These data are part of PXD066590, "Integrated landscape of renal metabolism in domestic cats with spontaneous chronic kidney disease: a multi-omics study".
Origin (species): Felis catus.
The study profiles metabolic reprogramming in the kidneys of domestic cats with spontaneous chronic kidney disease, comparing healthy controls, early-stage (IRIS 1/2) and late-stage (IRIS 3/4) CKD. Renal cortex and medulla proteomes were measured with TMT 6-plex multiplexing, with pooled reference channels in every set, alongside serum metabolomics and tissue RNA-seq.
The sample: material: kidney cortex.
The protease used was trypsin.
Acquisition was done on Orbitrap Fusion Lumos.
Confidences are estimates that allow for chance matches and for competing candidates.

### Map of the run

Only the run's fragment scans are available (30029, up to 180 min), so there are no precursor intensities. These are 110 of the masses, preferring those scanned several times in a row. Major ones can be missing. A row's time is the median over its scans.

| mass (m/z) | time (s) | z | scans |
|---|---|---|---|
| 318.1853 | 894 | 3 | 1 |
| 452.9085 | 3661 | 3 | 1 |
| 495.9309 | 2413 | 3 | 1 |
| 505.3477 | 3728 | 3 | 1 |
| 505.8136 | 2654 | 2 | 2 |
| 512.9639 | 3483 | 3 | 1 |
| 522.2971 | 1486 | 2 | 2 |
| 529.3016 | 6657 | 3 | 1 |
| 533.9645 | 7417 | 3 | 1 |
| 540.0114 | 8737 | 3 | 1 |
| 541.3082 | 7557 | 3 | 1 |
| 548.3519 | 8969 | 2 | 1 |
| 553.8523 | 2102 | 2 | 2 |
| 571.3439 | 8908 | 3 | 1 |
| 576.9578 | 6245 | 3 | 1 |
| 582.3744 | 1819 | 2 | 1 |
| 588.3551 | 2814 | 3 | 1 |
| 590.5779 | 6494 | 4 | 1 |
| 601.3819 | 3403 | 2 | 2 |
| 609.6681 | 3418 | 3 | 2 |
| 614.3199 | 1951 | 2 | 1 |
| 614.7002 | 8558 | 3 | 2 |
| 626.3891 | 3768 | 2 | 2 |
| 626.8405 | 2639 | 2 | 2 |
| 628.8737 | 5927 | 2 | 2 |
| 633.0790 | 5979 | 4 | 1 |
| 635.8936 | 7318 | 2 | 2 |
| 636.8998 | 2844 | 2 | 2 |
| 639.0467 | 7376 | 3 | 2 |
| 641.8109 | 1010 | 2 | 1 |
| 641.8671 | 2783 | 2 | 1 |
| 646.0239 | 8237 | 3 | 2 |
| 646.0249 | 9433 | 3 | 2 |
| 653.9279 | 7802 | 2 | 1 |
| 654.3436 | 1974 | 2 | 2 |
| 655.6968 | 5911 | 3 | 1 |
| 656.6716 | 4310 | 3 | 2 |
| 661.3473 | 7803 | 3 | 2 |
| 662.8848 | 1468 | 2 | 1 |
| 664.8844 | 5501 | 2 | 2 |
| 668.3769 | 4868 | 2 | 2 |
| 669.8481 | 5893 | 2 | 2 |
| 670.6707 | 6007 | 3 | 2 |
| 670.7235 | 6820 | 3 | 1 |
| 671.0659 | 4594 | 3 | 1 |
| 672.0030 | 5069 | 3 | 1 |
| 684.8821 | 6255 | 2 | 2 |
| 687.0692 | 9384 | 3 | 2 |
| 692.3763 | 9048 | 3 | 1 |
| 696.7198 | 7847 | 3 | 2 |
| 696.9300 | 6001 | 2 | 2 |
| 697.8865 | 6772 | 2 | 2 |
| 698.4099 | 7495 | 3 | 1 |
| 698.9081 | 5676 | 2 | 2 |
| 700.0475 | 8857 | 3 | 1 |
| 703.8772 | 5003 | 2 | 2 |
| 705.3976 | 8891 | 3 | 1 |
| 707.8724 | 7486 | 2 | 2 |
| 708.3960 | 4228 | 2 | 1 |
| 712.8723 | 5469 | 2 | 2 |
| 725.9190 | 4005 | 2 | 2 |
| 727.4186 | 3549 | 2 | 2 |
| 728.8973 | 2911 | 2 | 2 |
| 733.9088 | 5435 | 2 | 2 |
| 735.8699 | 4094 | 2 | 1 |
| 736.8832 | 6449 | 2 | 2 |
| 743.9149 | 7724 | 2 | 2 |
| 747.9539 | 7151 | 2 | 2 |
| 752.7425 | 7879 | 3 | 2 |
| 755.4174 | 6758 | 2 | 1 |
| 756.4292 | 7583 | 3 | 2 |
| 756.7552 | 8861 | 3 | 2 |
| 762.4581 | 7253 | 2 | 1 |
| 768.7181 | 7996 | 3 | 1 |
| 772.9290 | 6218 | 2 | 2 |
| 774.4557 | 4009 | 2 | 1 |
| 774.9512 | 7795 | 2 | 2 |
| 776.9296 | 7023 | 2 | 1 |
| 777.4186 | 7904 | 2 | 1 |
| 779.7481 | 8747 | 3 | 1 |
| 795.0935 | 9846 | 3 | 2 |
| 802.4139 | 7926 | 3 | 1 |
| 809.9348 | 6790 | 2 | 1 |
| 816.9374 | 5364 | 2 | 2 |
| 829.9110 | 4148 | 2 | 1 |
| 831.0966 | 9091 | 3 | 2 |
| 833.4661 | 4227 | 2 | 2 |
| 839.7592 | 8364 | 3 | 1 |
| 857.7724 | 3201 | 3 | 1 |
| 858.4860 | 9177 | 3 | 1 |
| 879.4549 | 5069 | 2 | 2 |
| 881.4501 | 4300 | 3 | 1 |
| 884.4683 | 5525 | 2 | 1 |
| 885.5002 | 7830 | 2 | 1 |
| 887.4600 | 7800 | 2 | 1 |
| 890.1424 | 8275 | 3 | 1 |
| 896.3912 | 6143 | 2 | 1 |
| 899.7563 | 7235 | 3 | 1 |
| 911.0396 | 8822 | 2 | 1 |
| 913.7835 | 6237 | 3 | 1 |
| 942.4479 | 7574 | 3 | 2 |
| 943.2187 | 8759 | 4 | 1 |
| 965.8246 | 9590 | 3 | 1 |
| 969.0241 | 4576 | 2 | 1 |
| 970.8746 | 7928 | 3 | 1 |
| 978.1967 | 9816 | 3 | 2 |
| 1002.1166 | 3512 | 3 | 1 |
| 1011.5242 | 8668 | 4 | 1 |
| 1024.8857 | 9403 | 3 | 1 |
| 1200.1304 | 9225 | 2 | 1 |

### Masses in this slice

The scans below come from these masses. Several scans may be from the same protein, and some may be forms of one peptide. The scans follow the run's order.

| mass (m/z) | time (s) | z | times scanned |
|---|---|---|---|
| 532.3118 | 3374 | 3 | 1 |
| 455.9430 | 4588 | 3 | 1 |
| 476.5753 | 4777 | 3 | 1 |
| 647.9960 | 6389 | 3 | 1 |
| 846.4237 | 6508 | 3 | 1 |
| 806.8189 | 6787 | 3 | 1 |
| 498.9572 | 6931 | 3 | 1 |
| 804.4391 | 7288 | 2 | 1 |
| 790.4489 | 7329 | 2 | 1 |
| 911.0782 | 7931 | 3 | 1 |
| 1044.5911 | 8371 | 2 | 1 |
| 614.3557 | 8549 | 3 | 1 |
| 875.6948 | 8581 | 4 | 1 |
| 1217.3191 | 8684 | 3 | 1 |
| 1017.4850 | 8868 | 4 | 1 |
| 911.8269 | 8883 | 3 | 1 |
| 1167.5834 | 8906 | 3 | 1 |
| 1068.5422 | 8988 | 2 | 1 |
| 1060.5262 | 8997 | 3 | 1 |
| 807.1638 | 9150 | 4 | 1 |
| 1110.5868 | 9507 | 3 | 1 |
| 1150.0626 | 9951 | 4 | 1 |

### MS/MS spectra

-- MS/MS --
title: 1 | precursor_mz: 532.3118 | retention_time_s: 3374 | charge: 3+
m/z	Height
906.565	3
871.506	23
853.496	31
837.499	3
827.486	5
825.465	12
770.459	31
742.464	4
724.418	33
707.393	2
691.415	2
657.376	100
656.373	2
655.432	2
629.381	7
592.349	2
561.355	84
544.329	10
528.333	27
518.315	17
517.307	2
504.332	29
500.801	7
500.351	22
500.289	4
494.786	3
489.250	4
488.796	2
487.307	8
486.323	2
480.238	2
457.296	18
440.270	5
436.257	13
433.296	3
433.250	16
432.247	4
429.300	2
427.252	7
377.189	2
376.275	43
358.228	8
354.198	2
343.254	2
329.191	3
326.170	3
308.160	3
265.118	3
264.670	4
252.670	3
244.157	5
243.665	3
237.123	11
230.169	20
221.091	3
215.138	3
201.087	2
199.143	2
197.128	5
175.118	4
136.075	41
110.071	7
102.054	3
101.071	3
Best match: [TMT6plex]-QVAEITYGQK[TMT6plex] (secure, 99%)
Source protein: Erlin (ERLIN2, A0ABI7ZYQ8)
Explained peaks:
imm(Q) 101.071
imm(E) 102.054
imm(Y) 136.075
int(IT-H2O) 197.128
int(AE) 201.087
int(IT) 215.138
int(YG) 221.091
whole tag 230.169
int(TY-CO) 237.123
y(2)-NH3++ 244.157
y(2)++ 252.670
int(TY) 265.118
y(4)-NH3++ 354.198
b(1)+ 358.228
y(1)+ 376.275
a(2)+ 429.300
b(2)-NH3+ 440.270
b(2)+ 457.296
y(2)-H2O+ 486.323
y(2)-NH3+ 487.307
y(2)+ 504.332
b(3)+ 528.333
y(3)-NH3+ 544.329
y(3)+ 561.355
a(4)+ 629.381
b(4)+ 657.376
y(4)-NH3+ 707.393
y(4)+ 724.418
a(5)+ 742.464
b(5)+ 770.459
y(5)+ 825.465
b(6)-H2O+ 853.496
b(6)+ 871.506

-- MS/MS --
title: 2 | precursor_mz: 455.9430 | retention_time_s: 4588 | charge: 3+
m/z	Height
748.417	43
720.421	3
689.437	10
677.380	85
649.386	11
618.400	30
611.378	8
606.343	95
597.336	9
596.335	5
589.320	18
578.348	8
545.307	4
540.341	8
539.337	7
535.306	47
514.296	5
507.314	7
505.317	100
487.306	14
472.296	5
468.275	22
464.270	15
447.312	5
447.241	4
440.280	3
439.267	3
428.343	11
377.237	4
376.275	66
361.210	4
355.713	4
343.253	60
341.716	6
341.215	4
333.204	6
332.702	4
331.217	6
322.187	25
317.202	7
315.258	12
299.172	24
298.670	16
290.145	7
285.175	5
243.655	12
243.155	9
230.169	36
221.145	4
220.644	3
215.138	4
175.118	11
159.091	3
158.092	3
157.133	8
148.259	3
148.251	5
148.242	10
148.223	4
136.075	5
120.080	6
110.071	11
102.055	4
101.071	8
Best match: [TMT6plex]-SFAAAAIEK[TMT6plex] (secure, 99%)
Source protein: isoleucine--tRNA ligase (IARS2, A0ABI7W322)
Explained peaks:
imm(E) 102.055
imm(F) 120.080
whole tag 230.169
b(1)+ 317.202
y(1)+ 376.275
b(2)+ 464.270
y(2)-H2O+ 487.306
y(2)+ 505.317
a(3)+ 507.314
b(3)+ 535.306
a(4)+ 578.348
b(4)+ 606.343
y(3)+ 618.400
a(5)+ 649.386
b(5)+ 677.380
y(4)+ 689.437
a(6)+ 720.421
b(6)+ 748.417

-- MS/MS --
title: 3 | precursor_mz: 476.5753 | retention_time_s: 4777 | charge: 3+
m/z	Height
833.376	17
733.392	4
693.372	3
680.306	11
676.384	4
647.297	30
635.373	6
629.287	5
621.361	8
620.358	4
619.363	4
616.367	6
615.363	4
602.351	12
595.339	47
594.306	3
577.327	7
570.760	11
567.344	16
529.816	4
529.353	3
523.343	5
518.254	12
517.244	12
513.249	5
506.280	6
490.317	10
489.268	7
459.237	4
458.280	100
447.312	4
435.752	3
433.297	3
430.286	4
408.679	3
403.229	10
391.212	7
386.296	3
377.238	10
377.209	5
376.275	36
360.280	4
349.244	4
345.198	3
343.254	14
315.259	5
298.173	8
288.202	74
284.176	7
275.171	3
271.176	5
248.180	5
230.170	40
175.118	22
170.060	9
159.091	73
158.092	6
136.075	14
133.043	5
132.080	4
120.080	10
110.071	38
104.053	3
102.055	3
Best match: [TMT6plex]-LDHWEDDLR (secure, 99%)
Source protein: LPS responsive beige-like anchor protein (LRBA, A0ABI7YHW0)
Explained peaks:
imm(E) 102.055
imm(H) 110.071
y(1)-NH3+ 158.092
imm(W) 159.091
y(1)+ 175.118
whole tag 230.170
y(2)-NH3+ 271.176
y(2)+ 288.202
b(3)++ 298.173
a(1)+ 315.259
b(1)+ 343.254
b(4)++ 391.212
y(3)+ 403.229
y(6)-NH3++ 408.679
a(2)+ 430.286
b(2)+ 458.280
b(6)++ 513.249
y(4)+ 518.254
a(3)+ 567.344
b(7)++ 570.760
b(3)-H2O+ 577.327
b(3)+ 595.339
y(5)-H2O+ 629.287
y(5)+ 647.297
y(6)+ 833.376

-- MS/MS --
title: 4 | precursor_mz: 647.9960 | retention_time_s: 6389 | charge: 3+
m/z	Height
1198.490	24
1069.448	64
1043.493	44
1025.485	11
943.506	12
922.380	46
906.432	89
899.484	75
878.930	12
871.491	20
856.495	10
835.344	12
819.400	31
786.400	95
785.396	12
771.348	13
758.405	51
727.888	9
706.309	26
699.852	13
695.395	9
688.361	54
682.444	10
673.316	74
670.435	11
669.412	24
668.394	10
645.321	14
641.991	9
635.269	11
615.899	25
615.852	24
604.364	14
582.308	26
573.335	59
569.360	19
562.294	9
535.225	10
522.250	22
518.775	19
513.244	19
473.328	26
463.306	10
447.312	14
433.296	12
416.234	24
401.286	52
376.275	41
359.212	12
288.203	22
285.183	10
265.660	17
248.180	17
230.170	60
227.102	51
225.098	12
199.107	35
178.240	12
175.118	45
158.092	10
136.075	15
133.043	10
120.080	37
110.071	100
Best match: [TMT6plex]-EGPC[Carbamidomethyl]LIHSMN[Deamidated]GDLLR (secure, 99%)
Source protein: LPS responsive beige-like anchor protein (LRBA, A0ABI7YHW0)
Explained peaks:
imm(H) 110.071
imm(C(cam)) 133.043
y(1)-NH3+ 158.092
y(1)+ 175.118
int(HS) 225.098
whole tag 230.170
y(2)+ 288.203
b(1)+ 359.212
y(3)+ 401.286
b(2)+ 416.234
y(9)-H2O++ 513.244
b(7)++ 518.775
y(9)++ 522.250
b(8)++ 562.294
y(5)+ 573.335
precursor-H2O+++ 641.991
a(4)+ 645.321
b(4)+ 673.316
y(6)+ 688.361
a(5)+ 758.405
b(12)++ 771.348
b(5)+ 786.400
y(7)+ 819.400
a(6)+ 871.491
b(6)+ 899.484
y(8)+ 906.432
y(9)-H2O+ 1025.485
y(9)+ 1043.493

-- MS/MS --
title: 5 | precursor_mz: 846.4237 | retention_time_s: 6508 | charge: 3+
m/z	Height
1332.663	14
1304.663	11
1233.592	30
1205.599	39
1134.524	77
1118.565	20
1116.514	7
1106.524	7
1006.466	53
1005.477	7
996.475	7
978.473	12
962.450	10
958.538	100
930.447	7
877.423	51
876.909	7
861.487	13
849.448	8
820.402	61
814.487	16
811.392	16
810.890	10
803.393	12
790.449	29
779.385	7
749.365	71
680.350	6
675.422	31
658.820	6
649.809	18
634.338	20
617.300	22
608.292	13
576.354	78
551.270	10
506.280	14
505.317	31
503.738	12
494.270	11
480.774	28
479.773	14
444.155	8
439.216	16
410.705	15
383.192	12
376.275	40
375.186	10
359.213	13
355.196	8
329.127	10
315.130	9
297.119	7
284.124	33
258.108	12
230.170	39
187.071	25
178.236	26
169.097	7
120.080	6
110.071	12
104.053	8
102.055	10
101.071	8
Best match: [TMT6plex]-EFQDAGEQVVSC[Carbamidomethyl]PADVAEK[TMT6plex] (secure, 99%)
Source protein: 3-hydroxyisobutyrate dehydrogenase (HIBADH, A0ABI7XB76)
Explained peaks:
imm(Q) 101.071
imm(E) 102.055
imm(F) 120.080
int(PA) 169.097
int(DA) 187.071
whole tag 230.170
int(EQ) 258.108
int(PAD) 284.124
int(QDA) 315.130
int(C[Carbamidomethyl]PA) 329.127
b(1)+ 359.213
y(1)+ 376.275
int(PADV) 383.192
int(C[Carbamidomethyl]PAD) 444.155
y(7)++ 479.773
y(2)+ 505.317
b(2)+ 506.280
y(8)-NH3++ 551.270
y(3)+ 576.354
b(3)+ 634.338
y(4)+ 675.422
b(4)+ 749.365
y(5)+ 790.449
b(5)+ 820.402
y(6)+ 861.487
b(6)+ 877.423
y(7)+ 958.538
a(7)+ 978.473
b(7)+ 1006.466
a(8)+ 1106.524
b(8)-H2O+ 1116.514
y(8)+ 1118.565
b(8)+ 1134.524
y(9)+ 1205.599
b(9)+ 1233.592
y(10)+ 1304.663
b(10)+ 1332.663

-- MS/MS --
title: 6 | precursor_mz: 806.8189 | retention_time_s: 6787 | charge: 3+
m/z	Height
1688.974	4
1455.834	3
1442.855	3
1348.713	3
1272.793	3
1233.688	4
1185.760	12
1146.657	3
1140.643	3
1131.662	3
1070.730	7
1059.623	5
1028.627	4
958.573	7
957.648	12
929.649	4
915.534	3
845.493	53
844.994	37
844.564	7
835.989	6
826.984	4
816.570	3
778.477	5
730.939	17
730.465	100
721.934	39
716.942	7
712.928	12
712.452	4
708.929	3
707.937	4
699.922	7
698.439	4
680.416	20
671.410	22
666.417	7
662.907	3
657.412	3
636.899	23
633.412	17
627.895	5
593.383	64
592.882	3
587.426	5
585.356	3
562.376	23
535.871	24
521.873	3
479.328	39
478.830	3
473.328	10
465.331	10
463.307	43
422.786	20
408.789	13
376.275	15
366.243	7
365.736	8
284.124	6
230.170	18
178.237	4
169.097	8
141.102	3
Best match: [TMT6plex]-K[TMT6plex]GSLLIDSSTIDPAVSK[TMT6plex] (secure, 99%)
Source protein: 3-hydroxyisobutyrate dehydrogenase (HIBADH, A0ABI7XB76)
Explained peaks:
int(PA-CO) 141.102
int(PA) 169.097
whole tag 230.170
int(DPA) 284.124
y(5)++ 365.736
b(3)++ 366.243
y(1)+ 376.275
b(4)++ 422.786
y(2)+ 463.307
b(5)++ 479.328
b(6)++ 535.871
y(3)+ 562.376
b(1)+ 587.426
b(7)++ 593.383
b(8)-H2O++ 627.895
y(4)+ 633.412
b(8)++ 636.899
b(9)-H2O++ 671.410
b(9)++ 680.416
y(5)-H2O+ 712.452
b(10)-H2O++ 721.934
y(5)+ 730.465
b(10)++ 730.939
b(11)-H2O++ 778.477
a(4)+ 816.570
b(12)-H2O++ 835.989
b(4)+ 844.564
b(12)++ 844.994
y(6)+ 845.493
a(5)+ 929.649
b(5)+ 957.648
y(7)+ 958.573
y(8)+ 1059.623
b(6)+ 1070.730
y(9)+ 1146.657
b(7)+ 1185.760
y(10)+ 1233.688
b(8)+ 1272.793
y(11)+ 1348.713
b(10)-H2O+ 1442.855
b(12)+ 1688.974

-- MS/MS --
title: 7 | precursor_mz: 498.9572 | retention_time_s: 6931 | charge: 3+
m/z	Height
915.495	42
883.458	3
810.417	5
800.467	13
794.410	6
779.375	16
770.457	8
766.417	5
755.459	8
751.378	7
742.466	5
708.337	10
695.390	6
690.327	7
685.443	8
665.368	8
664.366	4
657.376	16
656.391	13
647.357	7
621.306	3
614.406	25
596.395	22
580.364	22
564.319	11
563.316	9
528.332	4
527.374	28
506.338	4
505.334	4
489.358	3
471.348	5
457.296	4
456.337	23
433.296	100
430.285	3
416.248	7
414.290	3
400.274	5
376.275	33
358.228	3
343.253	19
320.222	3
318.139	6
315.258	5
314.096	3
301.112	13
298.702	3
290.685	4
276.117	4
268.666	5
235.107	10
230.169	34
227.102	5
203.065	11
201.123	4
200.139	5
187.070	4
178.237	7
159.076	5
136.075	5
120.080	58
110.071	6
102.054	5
Best match: [TMT6plex]-LLASADDFGK[TMT6plex] (secure, 99%)
Source protein: EMAP like 2 (EML2, A0ABI8AKQ9)
Explained peaks:
imm(F) 120.080
int(AS) 159.076
int(AD) 187.070
whole tag 230.169
y(3)++ 290.685
a(1)+ 315.258
b(1)+ 343.253
y(1)+ 376.275
y(2)+ 433.296
b(2)+ 456.337
b(3)+ 527.374
y(3)+ 580.364
b(4)-H2O+ 596.395
b(4)+ 614.406
b(5)+ 685.443
y(4)+ 695.390
b(6)+ 800.467
y(5)+ 810.417
b(7)+ 915.495

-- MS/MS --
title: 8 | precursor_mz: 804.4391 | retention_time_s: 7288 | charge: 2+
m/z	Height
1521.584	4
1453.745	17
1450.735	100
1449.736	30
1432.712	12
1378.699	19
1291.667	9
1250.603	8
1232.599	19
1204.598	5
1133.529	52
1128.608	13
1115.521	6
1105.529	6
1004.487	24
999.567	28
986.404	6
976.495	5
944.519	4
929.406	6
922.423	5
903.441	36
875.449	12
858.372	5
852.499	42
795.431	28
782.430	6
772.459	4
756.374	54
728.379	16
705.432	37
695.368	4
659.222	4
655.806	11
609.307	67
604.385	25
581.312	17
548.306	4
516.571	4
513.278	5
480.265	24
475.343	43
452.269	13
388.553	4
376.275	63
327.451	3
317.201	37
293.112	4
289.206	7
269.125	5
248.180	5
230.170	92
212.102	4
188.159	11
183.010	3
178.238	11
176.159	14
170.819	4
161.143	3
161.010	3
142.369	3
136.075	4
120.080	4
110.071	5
Best match: [TMT6plex]-SYEFFTEVK[TMT6plex] (secure, 99%)
Source protein: Aldehyde dehydrogenase domain-containing protein (ALDH8A1, A0ABI7X8L8)
Explained peaks:
imm(F) 120.080
imm(Y) 136.075
whole tag 230.170
a(1)+ 289.206
int(YE) 293.112
b(1)+ 317.201
y(1)+ 376.275
a(2)+ 452.269
y(2)+ 475.343
b(2)+ 480.265
a(3)+ 581.312
y(3)+ 604.385
b(3)+ 609.307
y(4)+ 705.432
a(4)+ 728.379
b(4)+ 756.374
precursor-H2O++ 795.431
y(5)+ 852.499
a(5)+ 875.449
b(5)+ 903.441
a(6)+ 976.495
y(6)+ 999.567
b(6)+ 1004.487
a(7)+ 1105.529
b(7)-H2O+ 1115.521
y(7)+ 1128.608
b(7)+ 1133.529
a(8)+ 1204.598
b(8)+ 1232.599
y(8)+ 1291.667

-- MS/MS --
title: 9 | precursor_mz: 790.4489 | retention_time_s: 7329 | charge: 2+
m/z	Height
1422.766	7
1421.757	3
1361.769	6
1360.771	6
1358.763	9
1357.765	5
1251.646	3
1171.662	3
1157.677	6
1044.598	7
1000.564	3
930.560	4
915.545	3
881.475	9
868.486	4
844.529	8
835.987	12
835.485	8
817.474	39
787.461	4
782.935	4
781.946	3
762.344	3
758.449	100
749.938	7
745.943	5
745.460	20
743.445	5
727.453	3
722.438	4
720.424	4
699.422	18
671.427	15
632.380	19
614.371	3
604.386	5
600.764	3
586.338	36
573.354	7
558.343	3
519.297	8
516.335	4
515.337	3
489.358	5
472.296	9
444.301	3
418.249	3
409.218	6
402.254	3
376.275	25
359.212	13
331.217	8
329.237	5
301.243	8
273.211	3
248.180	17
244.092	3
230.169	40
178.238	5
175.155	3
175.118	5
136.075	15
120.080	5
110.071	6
Best match: [TMT6plex]-ELNLPFGGM[Oxidation]K[TMT6plex] (secure, 99%)
Source protein: Aldehyde dehydrogenase domain-containing protein (ALDH8A1, A0ABI7X8L8)
Explained peaks:
imm(F) 120.080
whole tag 230.169
a(1)+ 331.217
b(1)+ 359.212
y(1)+ 376.275
a(2)+ 444.301
b(2)+ 472.296
y(3)-CH4SO+ 516.335
a(3)+ 558.343
y(4)-CH4SO+ 573.354
b(3)+ 586.338
a(4)+ 671.427
b(4)+ 699.422
y(5)-CH4SO+ 720.424
precursor-CH4SO++ 758.449
y(6)-CH4SO+ 817.474
y(6)+ 881.475
y(7)-CH4SO+ 930.560
b(7)+ 1000.564
y(8)-CH4SO+ 1044.598

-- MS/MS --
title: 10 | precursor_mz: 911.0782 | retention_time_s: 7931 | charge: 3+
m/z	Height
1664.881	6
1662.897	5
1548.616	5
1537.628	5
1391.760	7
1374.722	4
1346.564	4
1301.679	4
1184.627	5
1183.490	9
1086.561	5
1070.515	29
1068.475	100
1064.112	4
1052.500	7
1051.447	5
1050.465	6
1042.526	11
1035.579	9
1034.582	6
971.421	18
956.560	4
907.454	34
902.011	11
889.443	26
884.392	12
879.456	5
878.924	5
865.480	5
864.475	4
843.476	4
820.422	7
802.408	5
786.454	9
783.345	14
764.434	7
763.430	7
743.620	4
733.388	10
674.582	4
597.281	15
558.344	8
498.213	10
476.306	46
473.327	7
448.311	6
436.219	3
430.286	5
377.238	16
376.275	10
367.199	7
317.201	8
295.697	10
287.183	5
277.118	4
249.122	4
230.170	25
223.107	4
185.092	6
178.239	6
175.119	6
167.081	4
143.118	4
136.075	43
Best match: [TMT6plex]-FVPC[Carbamidomethyl]SSYIDSYDPSTGEVYC[Carbamidomethyl]R (secure, 99%)
Source protein: Aldehyde dehydrogenase domain-containing protein (ALDH8A1, A0ABI7X8L8)
Explained peaks:
imm(Y) 136.075
int(PS-H2O) 167.081
y(1)+ 175.119
int(PS) 185.092
whole tag 230.170
b(1)+ 377.238
a(2)+ 448.311
b(2)+ 476.306
y(3)+ 498.213
y(4)+ 597.281
b(4)+ 733.388
y(6)+ 783.345
b(5)-H2O+ 802.408
b(5)+ 820.422
a(6)+ 879.456
y(7)+ 884.392
b(6)-H2O+ 889.443
b(6)+ 907.454
y(8)+ 971.421
a(7)+ 1042.526
y(9)-H2O+ 1050.465
y(9)-NH3+ 1051.447
b(7)-H2O+ 1052.500
y(9)+ 1068.475
b(7)+ 1070.515
y(11)+ 1346.564
y(13)+ 1548.616

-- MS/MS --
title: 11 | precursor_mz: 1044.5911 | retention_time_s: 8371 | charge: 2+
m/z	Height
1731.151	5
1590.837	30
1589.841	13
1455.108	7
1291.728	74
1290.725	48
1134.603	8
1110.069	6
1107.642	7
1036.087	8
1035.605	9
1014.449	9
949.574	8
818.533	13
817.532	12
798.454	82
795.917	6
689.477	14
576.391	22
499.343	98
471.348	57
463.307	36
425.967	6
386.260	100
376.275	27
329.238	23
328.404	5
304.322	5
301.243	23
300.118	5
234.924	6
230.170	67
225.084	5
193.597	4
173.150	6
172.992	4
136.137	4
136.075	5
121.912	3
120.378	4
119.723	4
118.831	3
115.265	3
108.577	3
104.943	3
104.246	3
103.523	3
Best match: [TMT6plex]-VGIPSDPSASMGALISK[TMT6plex] (secure, 99%)
Source protein: Aldehyde dehydrogenase domain-containing protein (ALDH8A1, A0ABI7X8L8)
Explained peaks:
whole tag 230.170
int(PSD) 300.118
a(1)+ 301.243
b(1)+ 329.238
y(1)+ 376.275
b(2)+ 386.260
y(2)+ 463.307
a(3)+ 471.348
b(3)+ 499.343
y(3)+ 576.391
y(4)+ 689.477
b(6)+ 798.454
y(6)+ 817.532
y(8)+ 1035.605
precursor-NH3++ 1036.087
y(11)+ 1290.725
y(11)+ M+1 1291.728
y(14)+ 1589.841

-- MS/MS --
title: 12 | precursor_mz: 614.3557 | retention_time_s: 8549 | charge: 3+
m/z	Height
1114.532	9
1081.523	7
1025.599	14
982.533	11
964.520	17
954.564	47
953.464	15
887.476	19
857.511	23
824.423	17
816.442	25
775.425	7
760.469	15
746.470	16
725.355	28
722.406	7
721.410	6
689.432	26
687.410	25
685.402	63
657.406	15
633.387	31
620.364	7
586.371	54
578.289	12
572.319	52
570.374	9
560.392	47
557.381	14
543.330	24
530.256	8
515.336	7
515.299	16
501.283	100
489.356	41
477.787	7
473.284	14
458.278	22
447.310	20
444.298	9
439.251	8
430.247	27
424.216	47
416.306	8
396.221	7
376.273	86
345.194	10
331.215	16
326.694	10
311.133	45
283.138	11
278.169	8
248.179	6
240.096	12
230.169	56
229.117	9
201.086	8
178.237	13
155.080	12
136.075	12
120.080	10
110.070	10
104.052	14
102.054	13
Best match: [TMT6plex]-DLNIMAPGLTIQAVR (secure, 99%)
Source protein: a variant or close relative of Erlin (ERLIN2, A0ABI7ZYQ8)
Explained peaks:
imm(M) 104.052
whole tag 230.169
b(1)+ 345.194
b(2)+ 458.278
y(4)+ 473.284
y(9)++ 477.787
b(3)+ 572.319
a(4)+ 657.406
b(4)+ 685.402
y(6)+ 687.410
b(5)+ 816.442
y(8)+ 857.511
b(6)+ 887.476
y(9)+ 954.564
y(10)+ 1025.599

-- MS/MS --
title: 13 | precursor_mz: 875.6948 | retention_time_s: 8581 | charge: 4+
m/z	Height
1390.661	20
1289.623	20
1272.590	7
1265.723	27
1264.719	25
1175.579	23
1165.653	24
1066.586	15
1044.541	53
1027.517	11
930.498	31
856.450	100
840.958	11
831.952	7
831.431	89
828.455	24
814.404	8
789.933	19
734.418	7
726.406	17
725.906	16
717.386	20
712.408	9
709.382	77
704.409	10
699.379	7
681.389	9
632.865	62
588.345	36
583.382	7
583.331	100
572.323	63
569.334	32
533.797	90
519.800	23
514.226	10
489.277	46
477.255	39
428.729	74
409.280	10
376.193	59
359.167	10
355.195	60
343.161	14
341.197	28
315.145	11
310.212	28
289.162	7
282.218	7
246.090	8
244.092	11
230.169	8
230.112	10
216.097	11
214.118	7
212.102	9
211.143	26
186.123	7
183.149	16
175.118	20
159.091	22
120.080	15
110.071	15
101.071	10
Best match: [TMT6plex]-LNDHFPLVVWQTGSGTQTNMNVNEVISNR (secure, 99%)
Source protein: Fumarate hydratase, mitochondrial (FH, A0ABI7WHS5)
Explained peaks:
imm(Q) 101.071
imm(H) 110.071
imm(F) 120.080
imm(W) 159.091
y(1)+ 175.118
int(PL-CO) 183.149
int(NV-CO) 186.123
int(PL) 211.143
int(QT-H2O) 212.102
int(NV) 214.118
int(TN) 216.097
int(QT) 230.112
whole tag 230.169
int(NE) 244.092
int(NM) 246.090
y(2)+ 289.162
int(PLV) 310.212
int(WQ) 315.145
int(VNE) 343.161
b(4)++ 355.195
y(3)-NH3+ 359.167
y(3)+ 376.193
int(PLVV) 409.280
b(5)++ 428.729
b(6)++ 477.255
y(4)+ 489.277
b(7)++ 533.797
b(3)+ 572.323
b(8)++ 583.331
y(5)+ 588.345
b(9)++ 632.865
a(4)+ 681.389
y(6)-H2O+ 699.379
b(4)+ 709.382
y(6)+ 717.386
b(10)++ 725.906
b(10)++ M+1 726.406
b(11)++ 789.933
y(7)-NH3+ 814.404
a(5)+ 828.455
y(7)+ 831.431
b(5)+ 856.450
y(8)+ 930.498
y(9)-NH3+ 1027.517
y(9)+ 1044.541
b(7)+ 1066.586
b(8)+ 1165.653
y(10)+ 1175.579
b(9)+ 1264.719
b(9)+ M+1 1265.723
y(11)-NH3+ 1272.590
y(11)+ 1289.623
y(12)+ 1390.661

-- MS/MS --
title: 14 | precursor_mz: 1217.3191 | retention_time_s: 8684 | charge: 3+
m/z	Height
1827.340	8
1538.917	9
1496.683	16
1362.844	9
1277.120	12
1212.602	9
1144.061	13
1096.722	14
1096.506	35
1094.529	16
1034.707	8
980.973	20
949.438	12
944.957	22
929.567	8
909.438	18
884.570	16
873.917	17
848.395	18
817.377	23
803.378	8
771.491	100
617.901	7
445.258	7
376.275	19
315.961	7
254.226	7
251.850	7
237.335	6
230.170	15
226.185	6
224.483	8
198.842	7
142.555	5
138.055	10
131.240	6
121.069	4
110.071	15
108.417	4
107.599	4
Best match: [TMT6plex]-SQSSNDTFPTAMHIAAAVEVHEVLLPGLQK[TMT6plex] at M+1 (secure, 99%)
Source protein: Fumarate hydratase, mitochondrial (FH, A0ABI7WHS5)
Explained peaks:
imm(H) 110.071
whole tag 230.170
y(1)+ 376.275
b(2)+ 445.258
y(5)+ 771.491
b(13)++ 817.377
b(6)+ 848.395
b(14)++ 873.917
y(6)+ 884.570
b(15)++ 909.438
b(16)++ 944.957
b(7)+ 949.438
b(19)++ 1094.529
b(8)+ 1096.506
y(8)+ 1096.722
b(20)++ 1144.061
b(21)++ 1212.602
b(22)++ 1277.120
y(10)+ 1362.844
b(12)+ 1496.683

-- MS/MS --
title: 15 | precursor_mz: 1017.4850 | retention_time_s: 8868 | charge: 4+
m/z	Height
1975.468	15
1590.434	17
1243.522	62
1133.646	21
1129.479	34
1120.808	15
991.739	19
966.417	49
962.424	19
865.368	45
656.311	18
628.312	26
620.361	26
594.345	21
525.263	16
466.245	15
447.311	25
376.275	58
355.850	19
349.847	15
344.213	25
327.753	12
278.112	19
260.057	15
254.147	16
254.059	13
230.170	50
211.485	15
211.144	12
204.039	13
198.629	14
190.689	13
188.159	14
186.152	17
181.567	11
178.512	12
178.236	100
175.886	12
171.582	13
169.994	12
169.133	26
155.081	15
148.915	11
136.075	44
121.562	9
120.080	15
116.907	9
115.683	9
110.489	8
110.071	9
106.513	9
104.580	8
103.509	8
Best match: [TMT6plex]-C[Carbamidomethyl]WSSDTYNPVPGVMDGVPSANNYQGGFGATLM[Oxidation]AK[TMT6plex] at M+1 (uncertain, 55%)
Source protein: 3-hydroxyisobutyrate dehydrogenase (HIBADH, A0ABI7XB76), if the peptide is right
Explained peaks:
imm(F) 120.080
imm(Y) 136.075
whole tag 230.170
int(VPG) 254.147
y(1)+ 376.275
y(2)+ 447.311
y(3)+ 594.345
b(5)+ 865.368
b(6)+ 966.417
b(7)+ 1129.479
y(10)-CH4SO+ 1133.646
b(8)+ 1243.522

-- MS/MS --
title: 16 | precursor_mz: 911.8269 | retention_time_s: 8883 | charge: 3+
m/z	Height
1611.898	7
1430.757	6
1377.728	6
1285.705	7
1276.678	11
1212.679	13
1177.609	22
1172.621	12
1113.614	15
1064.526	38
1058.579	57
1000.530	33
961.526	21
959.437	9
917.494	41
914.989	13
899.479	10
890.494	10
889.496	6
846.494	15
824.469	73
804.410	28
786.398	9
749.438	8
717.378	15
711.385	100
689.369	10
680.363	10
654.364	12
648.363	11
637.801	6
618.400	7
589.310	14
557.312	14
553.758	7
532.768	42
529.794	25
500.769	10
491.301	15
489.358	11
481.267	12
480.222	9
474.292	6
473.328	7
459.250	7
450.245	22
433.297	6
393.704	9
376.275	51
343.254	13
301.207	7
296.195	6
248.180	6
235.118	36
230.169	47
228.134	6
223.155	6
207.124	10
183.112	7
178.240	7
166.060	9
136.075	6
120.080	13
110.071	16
Best match: [TMT6plex]-LMNESLM[Oxidation]LVTALNPHIGYDK[TMT6plex] (secure, 99%)
Source protein: Fumarate hydratase, mitochondrial (FH, A0ABI7WHS5)
Explained peaks:
imm(H) 110.071
imm(Y) 136.075
int(PH-CO) 207.124
int(LN) 228.134
whole tag 230.169
int(PH) 235.118
b(1)+ 343.254
y(1)+ 376.275
b(2)+ 474.292
y(6)++ 481.267
y(2)+ 491.301
y(7)++ 529.794
y(3)+ 654.364
y(4)+ 711.385
b(4)+ 717.378
b(5)-H2O+ 786.398
b(5)+ 804.410
y(5)+ 824.469
a(6)+ 889.496
precursor-CH4SO+++ 890.494
b(6)-H2O+ 899.479
b(6)+ 917.494
y(6)+ 961.526
y(16)-NH3++ 1000.530
y(7)+ 1058.579
b(7)+ 1064.526
b(8)-CH4SO+ 1113.614
y(8)+ 1172.621
b(8)+ 1177.609
b(9)-CH4SO+ 1212.679
b(9)+ 1276.678
y(9)+ 1285.705
b(10)+ 1377.728
b(11)-H2O+ 1430.757
b(13)-CH4SO+ 1611.898

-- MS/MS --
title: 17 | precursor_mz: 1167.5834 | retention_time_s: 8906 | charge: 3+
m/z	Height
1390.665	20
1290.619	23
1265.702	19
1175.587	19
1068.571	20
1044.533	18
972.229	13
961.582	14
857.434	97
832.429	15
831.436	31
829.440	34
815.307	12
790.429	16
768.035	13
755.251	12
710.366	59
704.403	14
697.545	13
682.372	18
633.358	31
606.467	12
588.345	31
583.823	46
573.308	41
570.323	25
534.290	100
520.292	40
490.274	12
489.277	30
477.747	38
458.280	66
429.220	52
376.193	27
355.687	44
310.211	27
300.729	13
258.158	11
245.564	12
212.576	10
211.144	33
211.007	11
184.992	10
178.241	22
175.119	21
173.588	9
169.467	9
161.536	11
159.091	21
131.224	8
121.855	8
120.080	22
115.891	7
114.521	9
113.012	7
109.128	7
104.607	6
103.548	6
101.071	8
Compared with scan 13, the neutral mass is about 0.98 Da heavier. The peaks in common include scan 13's y(1)+, y(3)+, y(4)+, y(5)+, y(7)+, y(9)+, y(10)+ and y(12)+. Shifted by that mass, divided by the ion's charge: scan 13's b(3)+ to 573.308, b(4)+ to 710.366, b(4)++ to 355.687, b(5)+ to 857.434, b(5)++ to 429.220.
Best match: [TMT6plex]-LN[Deamidated]DHFPLVVWQTGSGTQTNMNVNEVISNR (secure, 98%)
Source protein: Fumarate hydratase, mitochondrial (FH, A0ABI7WHS5)
Explained peaks:
imm(Q) 101.071
imm(F) 120.080
imm(W) 159.091
y(1)+ 175.119
int(PL) 211.144
int(PLV) 310.211
b(4)++ 355.687
y(3)+ 376.193
b(5)++ 429.220
b(2)+ 458.280
b(6)++ 477.747
y(4)+ 489.277
b(7)++ 534.290
b(3)+ 573.308
b(8)++ 583.823
y(5)+ 588.345
b(9)++ 633.358
a(4)+ 682.372
b(4)+ 710.366
b(11)++ 790.429
a(5)+ 829.440
y(7)+ 831.436
b(12)-NH3++ 832.429
b(5)+ 857.434
y(9)+ 1044.533
y(10)+ 1175.587
b(9)+ 1265.702
y(12)+ 1390.665

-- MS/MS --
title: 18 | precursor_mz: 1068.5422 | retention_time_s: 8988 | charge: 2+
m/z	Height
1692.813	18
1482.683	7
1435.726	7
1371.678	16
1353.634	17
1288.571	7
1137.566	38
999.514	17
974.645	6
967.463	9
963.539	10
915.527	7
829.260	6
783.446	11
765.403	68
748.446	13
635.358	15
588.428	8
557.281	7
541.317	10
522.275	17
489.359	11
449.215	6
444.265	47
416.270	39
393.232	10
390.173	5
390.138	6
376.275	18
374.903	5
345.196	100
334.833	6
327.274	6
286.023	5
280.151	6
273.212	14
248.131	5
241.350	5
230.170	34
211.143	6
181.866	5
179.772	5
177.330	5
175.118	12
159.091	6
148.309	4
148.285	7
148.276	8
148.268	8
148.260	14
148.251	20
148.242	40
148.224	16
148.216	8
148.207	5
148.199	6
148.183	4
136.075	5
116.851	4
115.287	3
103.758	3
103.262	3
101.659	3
Best match: [TMT6plex]-DVPLETDGLSDWLYQR (secure, 99%)
Source protein: Lysophosphatidylglycerol acyltransferase 1 (LPGAT1, A0ABI7W739)
Explained peaks:
imm(Y) 136.075
imm(W) 159.091
y(1)+ 175.118
int(PL) 211.143
whole tag 230.170
b(1)+ 345.196
a(2)+ 416.270
b(2)+ 444.265
y(3)-NH3+ 449.215
b(3)+ 541.317
y(5)+ 765.403
b(5)+ 783.446
y(7)+ 967.463
b(7)+ 999.514
y(9)+ 1137.566
y(11)+ 1353.634
b(11)+ 1371.678
y(12)+ 1482.683
y(14)+ 1692.813

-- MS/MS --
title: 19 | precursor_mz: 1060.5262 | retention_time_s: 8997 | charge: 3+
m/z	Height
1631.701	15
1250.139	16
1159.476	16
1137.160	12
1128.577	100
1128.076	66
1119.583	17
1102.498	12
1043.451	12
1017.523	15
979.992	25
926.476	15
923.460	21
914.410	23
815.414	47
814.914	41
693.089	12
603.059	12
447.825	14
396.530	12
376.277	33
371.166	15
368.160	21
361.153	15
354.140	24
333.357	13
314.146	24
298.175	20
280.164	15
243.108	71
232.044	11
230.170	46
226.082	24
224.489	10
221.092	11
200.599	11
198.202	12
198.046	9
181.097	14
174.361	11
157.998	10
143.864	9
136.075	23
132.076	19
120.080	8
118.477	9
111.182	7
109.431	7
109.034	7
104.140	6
Best match: NQAGYFMLPTVITDIK[TMT6plex]DESC[Carbamidomethyl]C[Carbamidomethyl]MK[TMT6plex] (probable, 90%)
Source protein: Aldehyde dehydrogenase domain-containing protein (ALDH8A1, A0ABI7X8L8)
Explained peaks:
imm(F) 120.080
imm(Y) 136.075
b(2)-NH3+ 226.082
whole tag 230.170
b(2)+ 243.108
int(PTV-H2O) 280.164
int(PTV) 298.175
b(3)+ 314.146
b(4)-NH3+ 354.140
int(GYF) 368.160
b(4)+ 371.166
y(1)+ 376.277
y(9)++ 814.914
y(9)++ M+1 815.414
y(5)+ 914.410
y(6)+ 1043.451
y(15)++ 1128.076
y(15)++ M+1 1128.577
y(17)++ 1250.139

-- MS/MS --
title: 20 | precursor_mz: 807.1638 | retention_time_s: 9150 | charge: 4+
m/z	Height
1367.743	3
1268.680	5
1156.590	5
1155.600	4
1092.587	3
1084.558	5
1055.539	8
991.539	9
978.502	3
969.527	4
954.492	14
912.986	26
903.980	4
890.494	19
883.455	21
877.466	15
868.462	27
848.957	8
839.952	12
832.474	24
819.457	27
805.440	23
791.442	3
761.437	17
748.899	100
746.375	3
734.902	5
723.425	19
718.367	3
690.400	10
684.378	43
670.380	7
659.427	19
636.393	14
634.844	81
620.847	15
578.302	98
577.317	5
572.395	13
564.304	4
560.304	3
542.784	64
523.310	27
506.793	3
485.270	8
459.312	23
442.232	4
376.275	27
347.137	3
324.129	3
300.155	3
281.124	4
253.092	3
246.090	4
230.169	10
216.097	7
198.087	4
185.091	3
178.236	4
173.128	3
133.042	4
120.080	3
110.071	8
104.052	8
Best match: [TMT6plex]-FEALAAHDALVELSGAMNTTAC[Carbamidomethyl]SLM[Oxidation]K[TMT6plex] (secure, 99%)
Source protein: Fumarate hydratase, mitochondrial (FH, A0ABI7WHS5)
Explained peaks:
imm(M) 104.052
imm(H) 110.071
imm(F) 120.080
imm(C(cam)) 133.042
int(NT-H2O) 198.087
int(NT) 216.097
whole tag 230.169
int(MN) 246.090
int(HD) 253.092
int(DAL) 300.155
int(AHD) 324.129
int(MNT) 347.137
y(1)+ 376.275
y(5)++ 442.232
y(2)-CH4SO+ 459.312
b(7)++ 485.270
y(2)+ 523.310
b(8)++ 542.784
y(3)-CH4SO+ 572.395
b(3)+ 577.317
b(9)++ 578.302
b(10)++ 634.844
y(3)+ 636.393
y(4)-CH4SO+ 659.427
b(11)++ 684.378
b(4)+ 690.400
y(4)+ 723.425
b(12)++ 748.899
b(5)+ 761.437
b(13)++ 805.440
y(5)-CH4SO+ 819.457
b(6)+ 832.474
b(14)-H2O++ 839.952
b(14)++ 848.957
b(15)-H2O++ 868.462
b(15)++ 877.466
y(5)+ 883.455
y(6)-CH4SO+ 890.494
b(16)-H2O++ 903.980
b(16)++ 912.986
y(6)+ 954.492
b(7)+ 969.527
b(17)++ 978.502
y(7)-CH4SO+ 991.539
y(7)+ 1055.539
b(8)+ 1084.558
y(8)-CH4SO+ 1092.587
b(9)+ 1155.600
y(8)+ 1156.590
b(10)+ 1268.680
b(11)+ 1367.743

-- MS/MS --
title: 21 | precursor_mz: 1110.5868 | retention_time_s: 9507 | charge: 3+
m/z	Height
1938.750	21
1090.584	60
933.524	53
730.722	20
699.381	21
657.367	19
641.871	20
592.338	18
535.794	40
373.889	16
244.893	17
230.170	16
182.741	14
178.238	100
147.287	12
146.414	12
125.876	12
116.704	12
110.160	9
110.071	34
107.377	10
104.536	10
Best match: [TMT6plex]-LAQDYLHIVDSLELPTSDPQYLTELAR (probable, 90%)
Source protein: Large ribosomal subunit protein uL4m (MRPL4, A0ABI7Z8E4)
Explained peaks:
imm(H) 110.071
whole tag 230.170
b(7)++ 535.794
b(8)++ 592.338
b(9)++ 641.871
b(4)+ 657.367
b(10)++ 699.381
b(6)+ 933.524
y(9)+ 1090.584

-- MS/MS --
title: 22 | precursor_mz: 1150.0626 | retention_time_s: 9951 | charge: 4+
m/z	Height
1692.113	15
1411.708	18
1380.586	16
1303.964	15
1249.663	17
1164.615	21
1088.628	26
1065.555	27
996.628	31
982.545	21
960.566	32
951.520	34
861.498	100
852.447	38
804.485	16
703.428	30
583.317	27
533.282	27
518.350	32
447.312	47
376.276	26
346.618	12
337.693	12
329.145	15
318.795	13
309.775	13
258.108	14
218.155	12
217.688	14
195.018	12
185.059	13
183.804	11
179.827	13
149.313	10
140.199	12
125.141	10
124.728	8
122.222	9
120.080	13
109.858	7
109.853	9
Best match: [TMT6plex]-NLTFM[Oxidation]VGGVEDEFAAAQELLGC[Carbamidomethyl]MGSNVVYC[Carbamidomethyl]GAVGTGQAAK[TMT6plex] at M+1 (probable, 90%)
Source protein: 3-hydroxyisobutyrate dehydrogenase (HIBADH, A0ABI7XB76)
Explained peaks:
imm(F) 120.080
int(QE) 258.108
int(AQE) 329.145
y(1)+ 376.276
y(2)+ 447.312
y(3)+ 518.350
y(5)+ 703.428
y(6)+ 804.485
b(5)+ 852.447
y(7)+ 861.498
b(6)+ 951.520
y(8)+ 960.566
b(8)+ 1065.555
y(10)+ 1088.628
b(9)+ 1164.615
y(12)+ 1411.708

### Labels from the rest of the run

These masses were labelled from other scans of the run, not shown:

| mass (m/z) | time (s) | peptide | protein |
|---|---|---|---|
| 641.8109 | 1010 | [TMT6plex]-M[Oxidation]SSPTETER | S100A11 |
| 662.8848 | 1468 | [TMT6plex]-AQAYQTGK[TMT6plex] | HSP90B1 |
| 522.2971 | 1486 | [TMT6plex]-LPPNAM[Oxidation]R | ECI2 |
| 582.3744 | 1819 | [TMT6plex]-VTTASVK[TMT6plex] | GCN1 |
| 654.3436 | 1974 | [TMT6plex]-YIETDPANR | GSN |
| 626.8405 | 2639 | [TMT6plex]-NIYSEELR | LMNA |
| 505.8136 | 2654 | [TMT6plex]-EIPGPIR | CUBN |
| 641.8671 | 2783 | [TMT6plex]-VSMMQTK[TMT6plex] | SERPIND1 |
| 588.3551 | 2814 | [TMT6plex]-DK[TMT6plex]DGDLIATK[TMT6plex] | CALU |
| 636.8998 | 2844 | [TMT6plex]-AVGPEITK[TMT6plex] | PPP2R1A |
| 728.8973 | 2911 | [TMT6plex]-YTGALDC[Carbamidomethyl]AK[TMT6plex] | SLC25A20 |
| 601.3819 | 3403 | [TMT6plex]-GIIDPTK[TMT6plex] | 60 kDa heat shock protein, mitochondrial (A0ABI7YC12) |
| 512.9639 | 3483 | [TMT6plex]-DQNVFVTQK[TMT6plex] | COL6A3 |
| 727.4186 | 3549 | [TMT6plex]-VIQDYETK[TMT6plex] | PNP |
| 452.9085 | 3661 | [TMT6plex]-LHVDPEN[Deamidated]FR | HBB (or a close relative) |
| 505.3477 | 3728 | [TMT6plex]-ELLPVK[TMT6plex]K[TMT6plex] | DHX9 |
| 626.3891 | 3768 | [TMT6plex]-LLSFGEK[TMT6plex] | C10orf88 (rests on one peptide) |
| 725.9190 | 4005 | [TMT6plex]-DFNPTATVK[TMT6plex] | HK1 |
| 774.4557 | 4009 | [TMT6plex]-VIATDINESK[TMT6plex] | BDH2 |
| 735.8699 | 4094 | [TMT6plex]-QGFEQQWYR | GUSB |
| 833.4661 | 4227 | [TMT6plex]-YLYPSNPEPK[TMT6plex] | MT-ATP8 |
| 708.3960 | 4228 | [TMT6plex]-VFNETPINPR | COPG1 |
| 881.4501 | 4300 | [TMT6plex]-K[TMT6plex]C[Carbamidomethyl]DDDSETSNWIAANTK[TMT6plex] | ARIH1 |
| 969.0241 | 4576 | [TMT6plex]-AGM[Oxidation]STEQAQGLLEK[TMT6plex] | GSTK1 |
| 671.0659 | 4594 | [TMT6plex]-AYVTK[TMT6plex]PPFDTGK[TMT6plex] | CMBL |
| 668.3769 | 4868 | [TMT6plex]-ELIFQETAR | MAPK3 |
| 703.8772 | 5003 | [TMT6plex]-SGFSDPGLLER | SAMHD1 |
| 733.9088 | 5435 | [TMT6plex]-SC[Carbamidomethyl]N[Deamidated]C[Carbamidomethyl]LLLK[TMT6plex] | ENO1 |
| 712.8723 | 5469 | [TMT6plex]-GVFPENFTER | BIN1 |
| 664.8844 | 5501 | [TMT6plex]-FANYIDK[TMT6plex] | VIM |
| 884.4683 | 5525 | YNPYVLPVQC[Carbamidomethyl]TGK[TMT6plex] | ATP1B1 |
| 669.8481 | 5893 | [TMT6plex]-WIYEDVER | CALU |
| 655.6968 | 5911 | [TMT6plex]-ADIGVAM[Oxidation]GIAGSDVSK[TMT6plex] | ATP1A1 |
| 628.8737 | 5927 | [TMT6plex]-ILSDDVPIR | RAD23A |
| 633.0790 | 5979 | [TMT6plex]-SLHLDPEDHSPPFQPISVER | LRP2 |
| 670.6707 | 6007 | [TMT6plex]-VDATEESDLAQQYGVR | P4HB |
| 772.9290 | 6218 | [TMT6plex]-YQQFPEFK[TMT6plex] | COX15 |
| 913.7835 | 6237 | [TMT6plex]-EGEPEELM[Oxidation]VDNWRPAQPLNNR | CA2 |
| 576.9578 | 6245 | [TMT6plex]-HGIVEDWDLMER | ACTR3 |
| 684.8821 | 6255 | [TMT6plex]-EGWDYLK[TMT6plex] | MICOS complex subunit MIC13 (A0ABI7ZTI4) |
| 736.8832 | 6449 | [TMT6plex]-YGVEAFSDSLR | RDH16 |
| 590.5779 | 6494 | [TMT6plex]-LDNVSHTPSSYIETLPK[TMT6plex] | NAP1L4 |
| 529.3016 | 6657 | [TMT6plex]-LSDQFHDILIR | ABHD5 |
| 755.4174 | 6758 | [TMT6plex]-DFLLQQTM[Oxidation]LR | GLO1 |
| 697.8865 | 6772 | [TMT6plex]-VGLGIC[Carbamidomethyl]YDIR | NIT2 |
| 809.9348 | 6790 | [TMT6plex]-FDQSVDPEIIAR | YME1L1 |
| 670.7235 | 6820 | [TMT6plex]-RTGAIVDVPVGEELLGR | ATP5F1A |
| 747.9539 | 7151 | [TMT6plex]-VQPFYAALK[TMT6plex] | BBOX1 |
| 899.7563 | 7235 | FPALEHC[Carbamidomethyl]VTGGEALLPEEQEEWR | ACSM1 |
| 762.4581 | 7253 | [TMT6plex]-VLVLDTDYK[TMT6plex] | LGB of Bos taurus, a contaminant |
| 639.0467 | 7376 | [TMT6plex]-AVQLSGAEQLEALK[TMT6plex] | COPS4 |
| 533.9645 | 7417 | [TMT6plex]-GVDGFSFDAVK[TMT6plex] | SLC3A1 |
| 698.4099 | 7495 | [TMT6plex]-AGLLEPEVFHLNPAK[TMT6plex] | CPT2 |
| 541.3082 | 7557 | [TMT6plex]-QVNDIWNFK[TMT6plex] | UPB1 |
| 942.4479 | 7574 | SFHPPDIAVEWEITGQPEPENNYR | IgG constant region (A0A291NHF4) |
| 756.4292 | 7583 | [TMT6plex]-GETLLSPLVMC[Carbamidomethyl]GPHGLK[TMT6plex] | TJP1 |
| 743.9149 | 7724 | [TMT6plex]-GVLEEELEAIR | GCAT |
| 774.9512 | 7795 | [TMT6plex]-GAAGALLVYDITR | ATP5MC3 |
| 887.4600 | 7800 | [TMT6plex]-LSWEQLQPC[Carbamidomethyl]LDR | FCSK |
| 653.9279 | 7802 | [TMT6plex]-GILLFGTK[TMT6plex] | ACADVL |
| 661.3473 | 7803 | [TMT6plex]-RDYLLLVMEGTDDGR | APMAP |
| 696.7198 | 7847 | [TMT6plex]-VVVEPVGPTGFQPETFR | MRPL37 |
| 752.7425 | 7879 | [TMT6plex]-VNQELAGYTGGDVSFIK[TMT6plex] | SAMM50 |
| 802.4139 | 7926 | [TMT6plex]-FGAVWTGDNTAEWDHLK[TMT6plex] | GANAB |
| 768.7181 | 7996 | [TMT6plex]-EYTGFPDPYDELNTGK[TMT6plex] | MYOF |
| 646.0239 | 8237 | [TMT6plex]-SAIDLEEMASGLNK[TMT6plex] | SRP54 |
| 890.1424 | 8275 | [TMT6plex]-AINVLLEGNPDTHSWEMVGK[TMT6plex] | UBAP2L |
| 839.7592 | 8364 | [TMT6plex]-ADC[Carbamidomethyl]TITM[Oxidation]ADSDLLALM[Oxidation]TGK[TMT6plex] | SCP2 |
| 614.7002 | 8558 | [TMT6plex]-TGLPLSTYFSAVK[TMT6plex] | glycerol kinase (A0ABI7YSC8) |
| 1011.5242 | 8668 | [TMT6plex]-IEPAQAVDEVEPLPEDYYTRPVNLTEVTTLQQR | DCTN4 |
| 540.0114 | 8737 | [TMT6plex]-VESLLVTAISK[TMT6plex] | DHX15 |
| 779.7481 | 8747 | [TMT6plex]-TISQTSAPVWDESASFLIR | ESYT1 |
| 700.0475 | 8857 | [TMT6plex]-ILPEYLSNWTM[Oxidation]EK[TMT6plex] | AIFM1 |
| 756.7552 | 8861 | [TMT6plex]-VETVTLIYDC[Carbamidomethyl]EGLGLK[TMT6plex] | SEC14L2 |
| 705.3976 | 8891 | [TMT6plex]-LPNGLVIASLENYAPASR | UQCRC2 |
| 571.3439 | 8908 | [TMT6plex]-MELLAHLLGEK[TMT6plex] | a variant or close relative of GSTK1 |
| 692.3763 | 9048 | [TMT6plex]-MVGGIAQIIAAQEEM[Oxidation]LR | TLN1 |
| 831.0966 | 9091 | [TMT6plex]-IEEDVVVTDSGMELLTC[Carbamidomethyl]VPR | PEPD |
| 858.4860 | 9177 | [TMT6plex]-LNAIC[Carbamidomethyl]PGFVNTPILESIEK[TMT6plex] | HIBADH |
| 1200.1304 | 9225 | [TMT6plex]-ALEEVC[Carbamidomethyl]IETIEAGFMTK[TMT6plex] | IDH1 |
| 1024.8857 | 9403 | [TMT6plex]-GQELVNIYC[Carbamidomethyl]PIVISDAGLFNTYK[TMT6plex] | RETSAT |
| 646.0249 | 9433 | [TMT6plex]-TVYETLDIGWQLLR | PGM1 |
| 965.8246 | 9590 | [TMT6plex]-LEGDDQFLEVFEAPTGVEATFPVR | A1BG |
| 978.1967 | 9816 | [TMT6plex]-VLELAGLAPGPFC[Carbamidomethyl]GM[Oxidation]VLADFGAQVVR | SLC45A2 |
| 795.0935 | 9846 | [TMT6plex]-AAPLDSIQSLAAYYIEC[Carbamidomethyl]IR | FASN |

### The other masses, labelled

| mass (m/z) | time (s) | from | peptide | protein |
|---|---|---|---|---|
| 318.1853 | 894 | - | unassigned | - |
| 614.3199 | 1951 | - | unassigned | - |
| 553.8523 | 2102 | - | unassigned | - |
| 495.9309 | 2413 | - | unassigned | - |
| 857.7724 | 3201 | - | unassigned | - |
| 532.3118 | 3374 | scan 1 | [TMT6plex]-QVAEITYGQK[TMT6plex] | ERLIN2 |
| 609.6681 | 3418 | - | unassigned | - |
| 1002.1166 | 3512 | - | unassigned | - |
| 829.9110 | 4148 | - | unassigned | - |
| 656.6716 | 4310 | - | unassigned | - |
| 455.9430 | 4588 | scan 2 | [TMT6plex]-SFAAAAIEK[TMT6plex] | IARS2 |
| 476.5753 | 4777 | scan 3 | [TMT6plex]-LDHWEDDLR | LRBA |
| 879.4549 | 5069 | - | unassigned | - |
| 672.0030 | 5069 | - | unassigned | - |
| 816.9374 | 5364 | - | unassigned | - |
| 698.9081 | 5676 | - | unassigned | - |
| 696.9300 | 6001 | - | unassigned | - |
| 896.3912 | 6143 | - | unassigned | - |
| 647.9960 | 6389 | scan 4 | [TMT6plex]-EGPC[Carbamidomethyl]LIHSMN[Deamidated]GDLLR | LRBA |
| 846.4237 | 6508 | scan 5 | [TMT6plex]-EFQDAGEQVVSC[Carbamidomethyl]PADVAEK[TMT6plex] | HIBADH |
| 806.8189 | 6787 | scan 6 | [TMT6plex]-K[TMT6plex]GSLLIDSSTIDPAVSK[TMT6plex] | HIBADH |
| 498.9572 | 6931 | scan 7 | [TMT6plex]-LLASADDFGK[TMT6plex] | EML2 |
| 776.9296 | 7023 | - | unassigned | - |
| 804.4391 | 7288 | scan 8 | [TMT6plex]-SYEFFTEVK[TMT6plex] | ALDH8A1 |
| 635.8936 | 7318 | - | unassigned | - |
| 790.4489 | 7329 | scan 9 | [TMT6plex]-ELNLPFGGM[Oxidation]K[TMT6plex] | ALDH8A1 |
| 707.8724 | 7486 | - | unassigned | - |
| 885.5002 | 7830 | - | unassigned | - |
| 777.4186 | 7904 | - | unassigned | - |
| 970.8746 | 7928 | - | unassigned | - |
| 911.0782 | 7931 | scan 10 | [TMT6plex]-FVPC[Carbamidomethyl]SSYIDSYDPSTGEVYC[Carbamidomethyl]R | ALDH8A1 |
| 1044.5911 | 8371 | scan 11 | [TMT6plex]-VGIPSDPSASMGALISK[TMT6plex] | ALDH8A1 |
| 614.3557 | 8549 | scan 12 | [TMT6plex]-DLNIMAPGLTIQAVR | a variant or close relative of ERLIN2 |
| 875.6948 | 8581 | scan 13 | [TMT6plex]-LNDHFPLVVWQTGSGTQTNMNVNEVISNR | Fumarate hydratase, mitochondrial (A0ABI7WHS5) |
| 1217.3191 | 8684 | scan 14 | [TMT6plex]-SQSSNDTFPTAMHIAAAVEVHEVLLPGLQK[TMT6plex] at M+1 | Fumarate hydratase, mitochondrial (A0ABI7WHS5) |
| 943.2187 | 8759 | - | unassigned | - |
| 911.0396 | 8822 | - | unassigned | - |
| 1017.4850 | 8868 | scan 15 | [TMT6plex]-C[Carbamidomethyl]WSSDTYNPVPGVMDGVPSANNYQGGFGATLM[Oxidation]AK[TMT6plex] at M+1 (uncertain) | HIBADH, if the peptide is right |
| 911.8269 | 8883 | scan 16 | [TMT6plex]-LMNESLM[Oxidation]LVTALNPHIGYDK[TMT6plex] | Fumarate hydratase, mitochondrial (A0ABI7WHS5) |
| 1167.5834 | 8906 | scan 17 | [TMT6plex]-LN[Deamidated]DHFPLVVWQTGSGTQTNMNVNEVISNR | Fumarate hydratase, mitochondrial (A0ABI7WHS5) |
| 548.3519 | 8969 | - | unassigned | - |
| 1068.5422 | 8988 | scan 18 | [TMT6plex]-DVPLETDGLSDWLYQR | LPGAT1 |
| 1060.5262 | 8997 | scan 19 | NQAGYFMLPTVITDIK[TMT6plex]DESC[Carbamidomethyl]C[Carbamidomethyl]MK[TMT6plex] | ALDH8A1 |
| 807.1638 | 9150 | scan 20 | [TMT6plex]-FEALAAHDALVELSGAMNTTAC[Carbamidomethyl]SLM[Oxidation]K[TMT6plex] | Fumarate hydratase, mitochondrial (A0ABI7WHS5) |
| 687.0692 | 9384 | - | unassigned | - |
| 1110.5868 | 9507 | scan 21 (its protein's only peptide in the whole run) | [TMT6plex]-LAQDYLHIVDSLELPTSDPQYLTELAR | MRPL4 (rests on one peptide) |
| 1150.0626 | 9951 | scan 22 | [TMT6plex]-NLTFM[Oxidation]VGGVEDEFAAAQELLGC[Carbamidomethyl]MGSNVVYC[Carbamidomethyl]GAVGTGQAAK[TMT6plex] at M+1 | HIBADH |

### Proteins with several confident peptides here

- Scans 1 and 12: 2 peptides of Erlin (ERLIN2, A0ABI7ZYQ8) or of its close relatives.
- Scans 3 and 4: 2 peptides of LPS responsive beige-like anchor protein (LRBA, A0ABI7YHW0). These scans cover residues 1984-1992 and 2726-2740 of its 2871 residues.
- Scans 5, 6 and 22: 3 peptides of 3-hydroxyisobutyrate dehydrogenase (HIBADH, A0ABI7XB76). These scans cover residues 77-95, 125-141 and 170-209 of its 336 residues. Scan 15 may belong here too.
- Scans 8, 9, 10, 11 and 19: 5 peptides of Aldehyde dehydrogenase domain-containing protein (ALDH8A1, A0ABI7X8L8). These scans cover residues 49-69, 347-363, 398-420, 483-492 and 504-512 of its 518 residues.
- Scans 13, 14, 16, 17 and 20: 4 peptides of Fumarate hydratase, mitochondrial (FH, A0ABI7WHS5). These scans cover residues 154-182, 206-235, 334-359 and 470-489 of its 532 residues.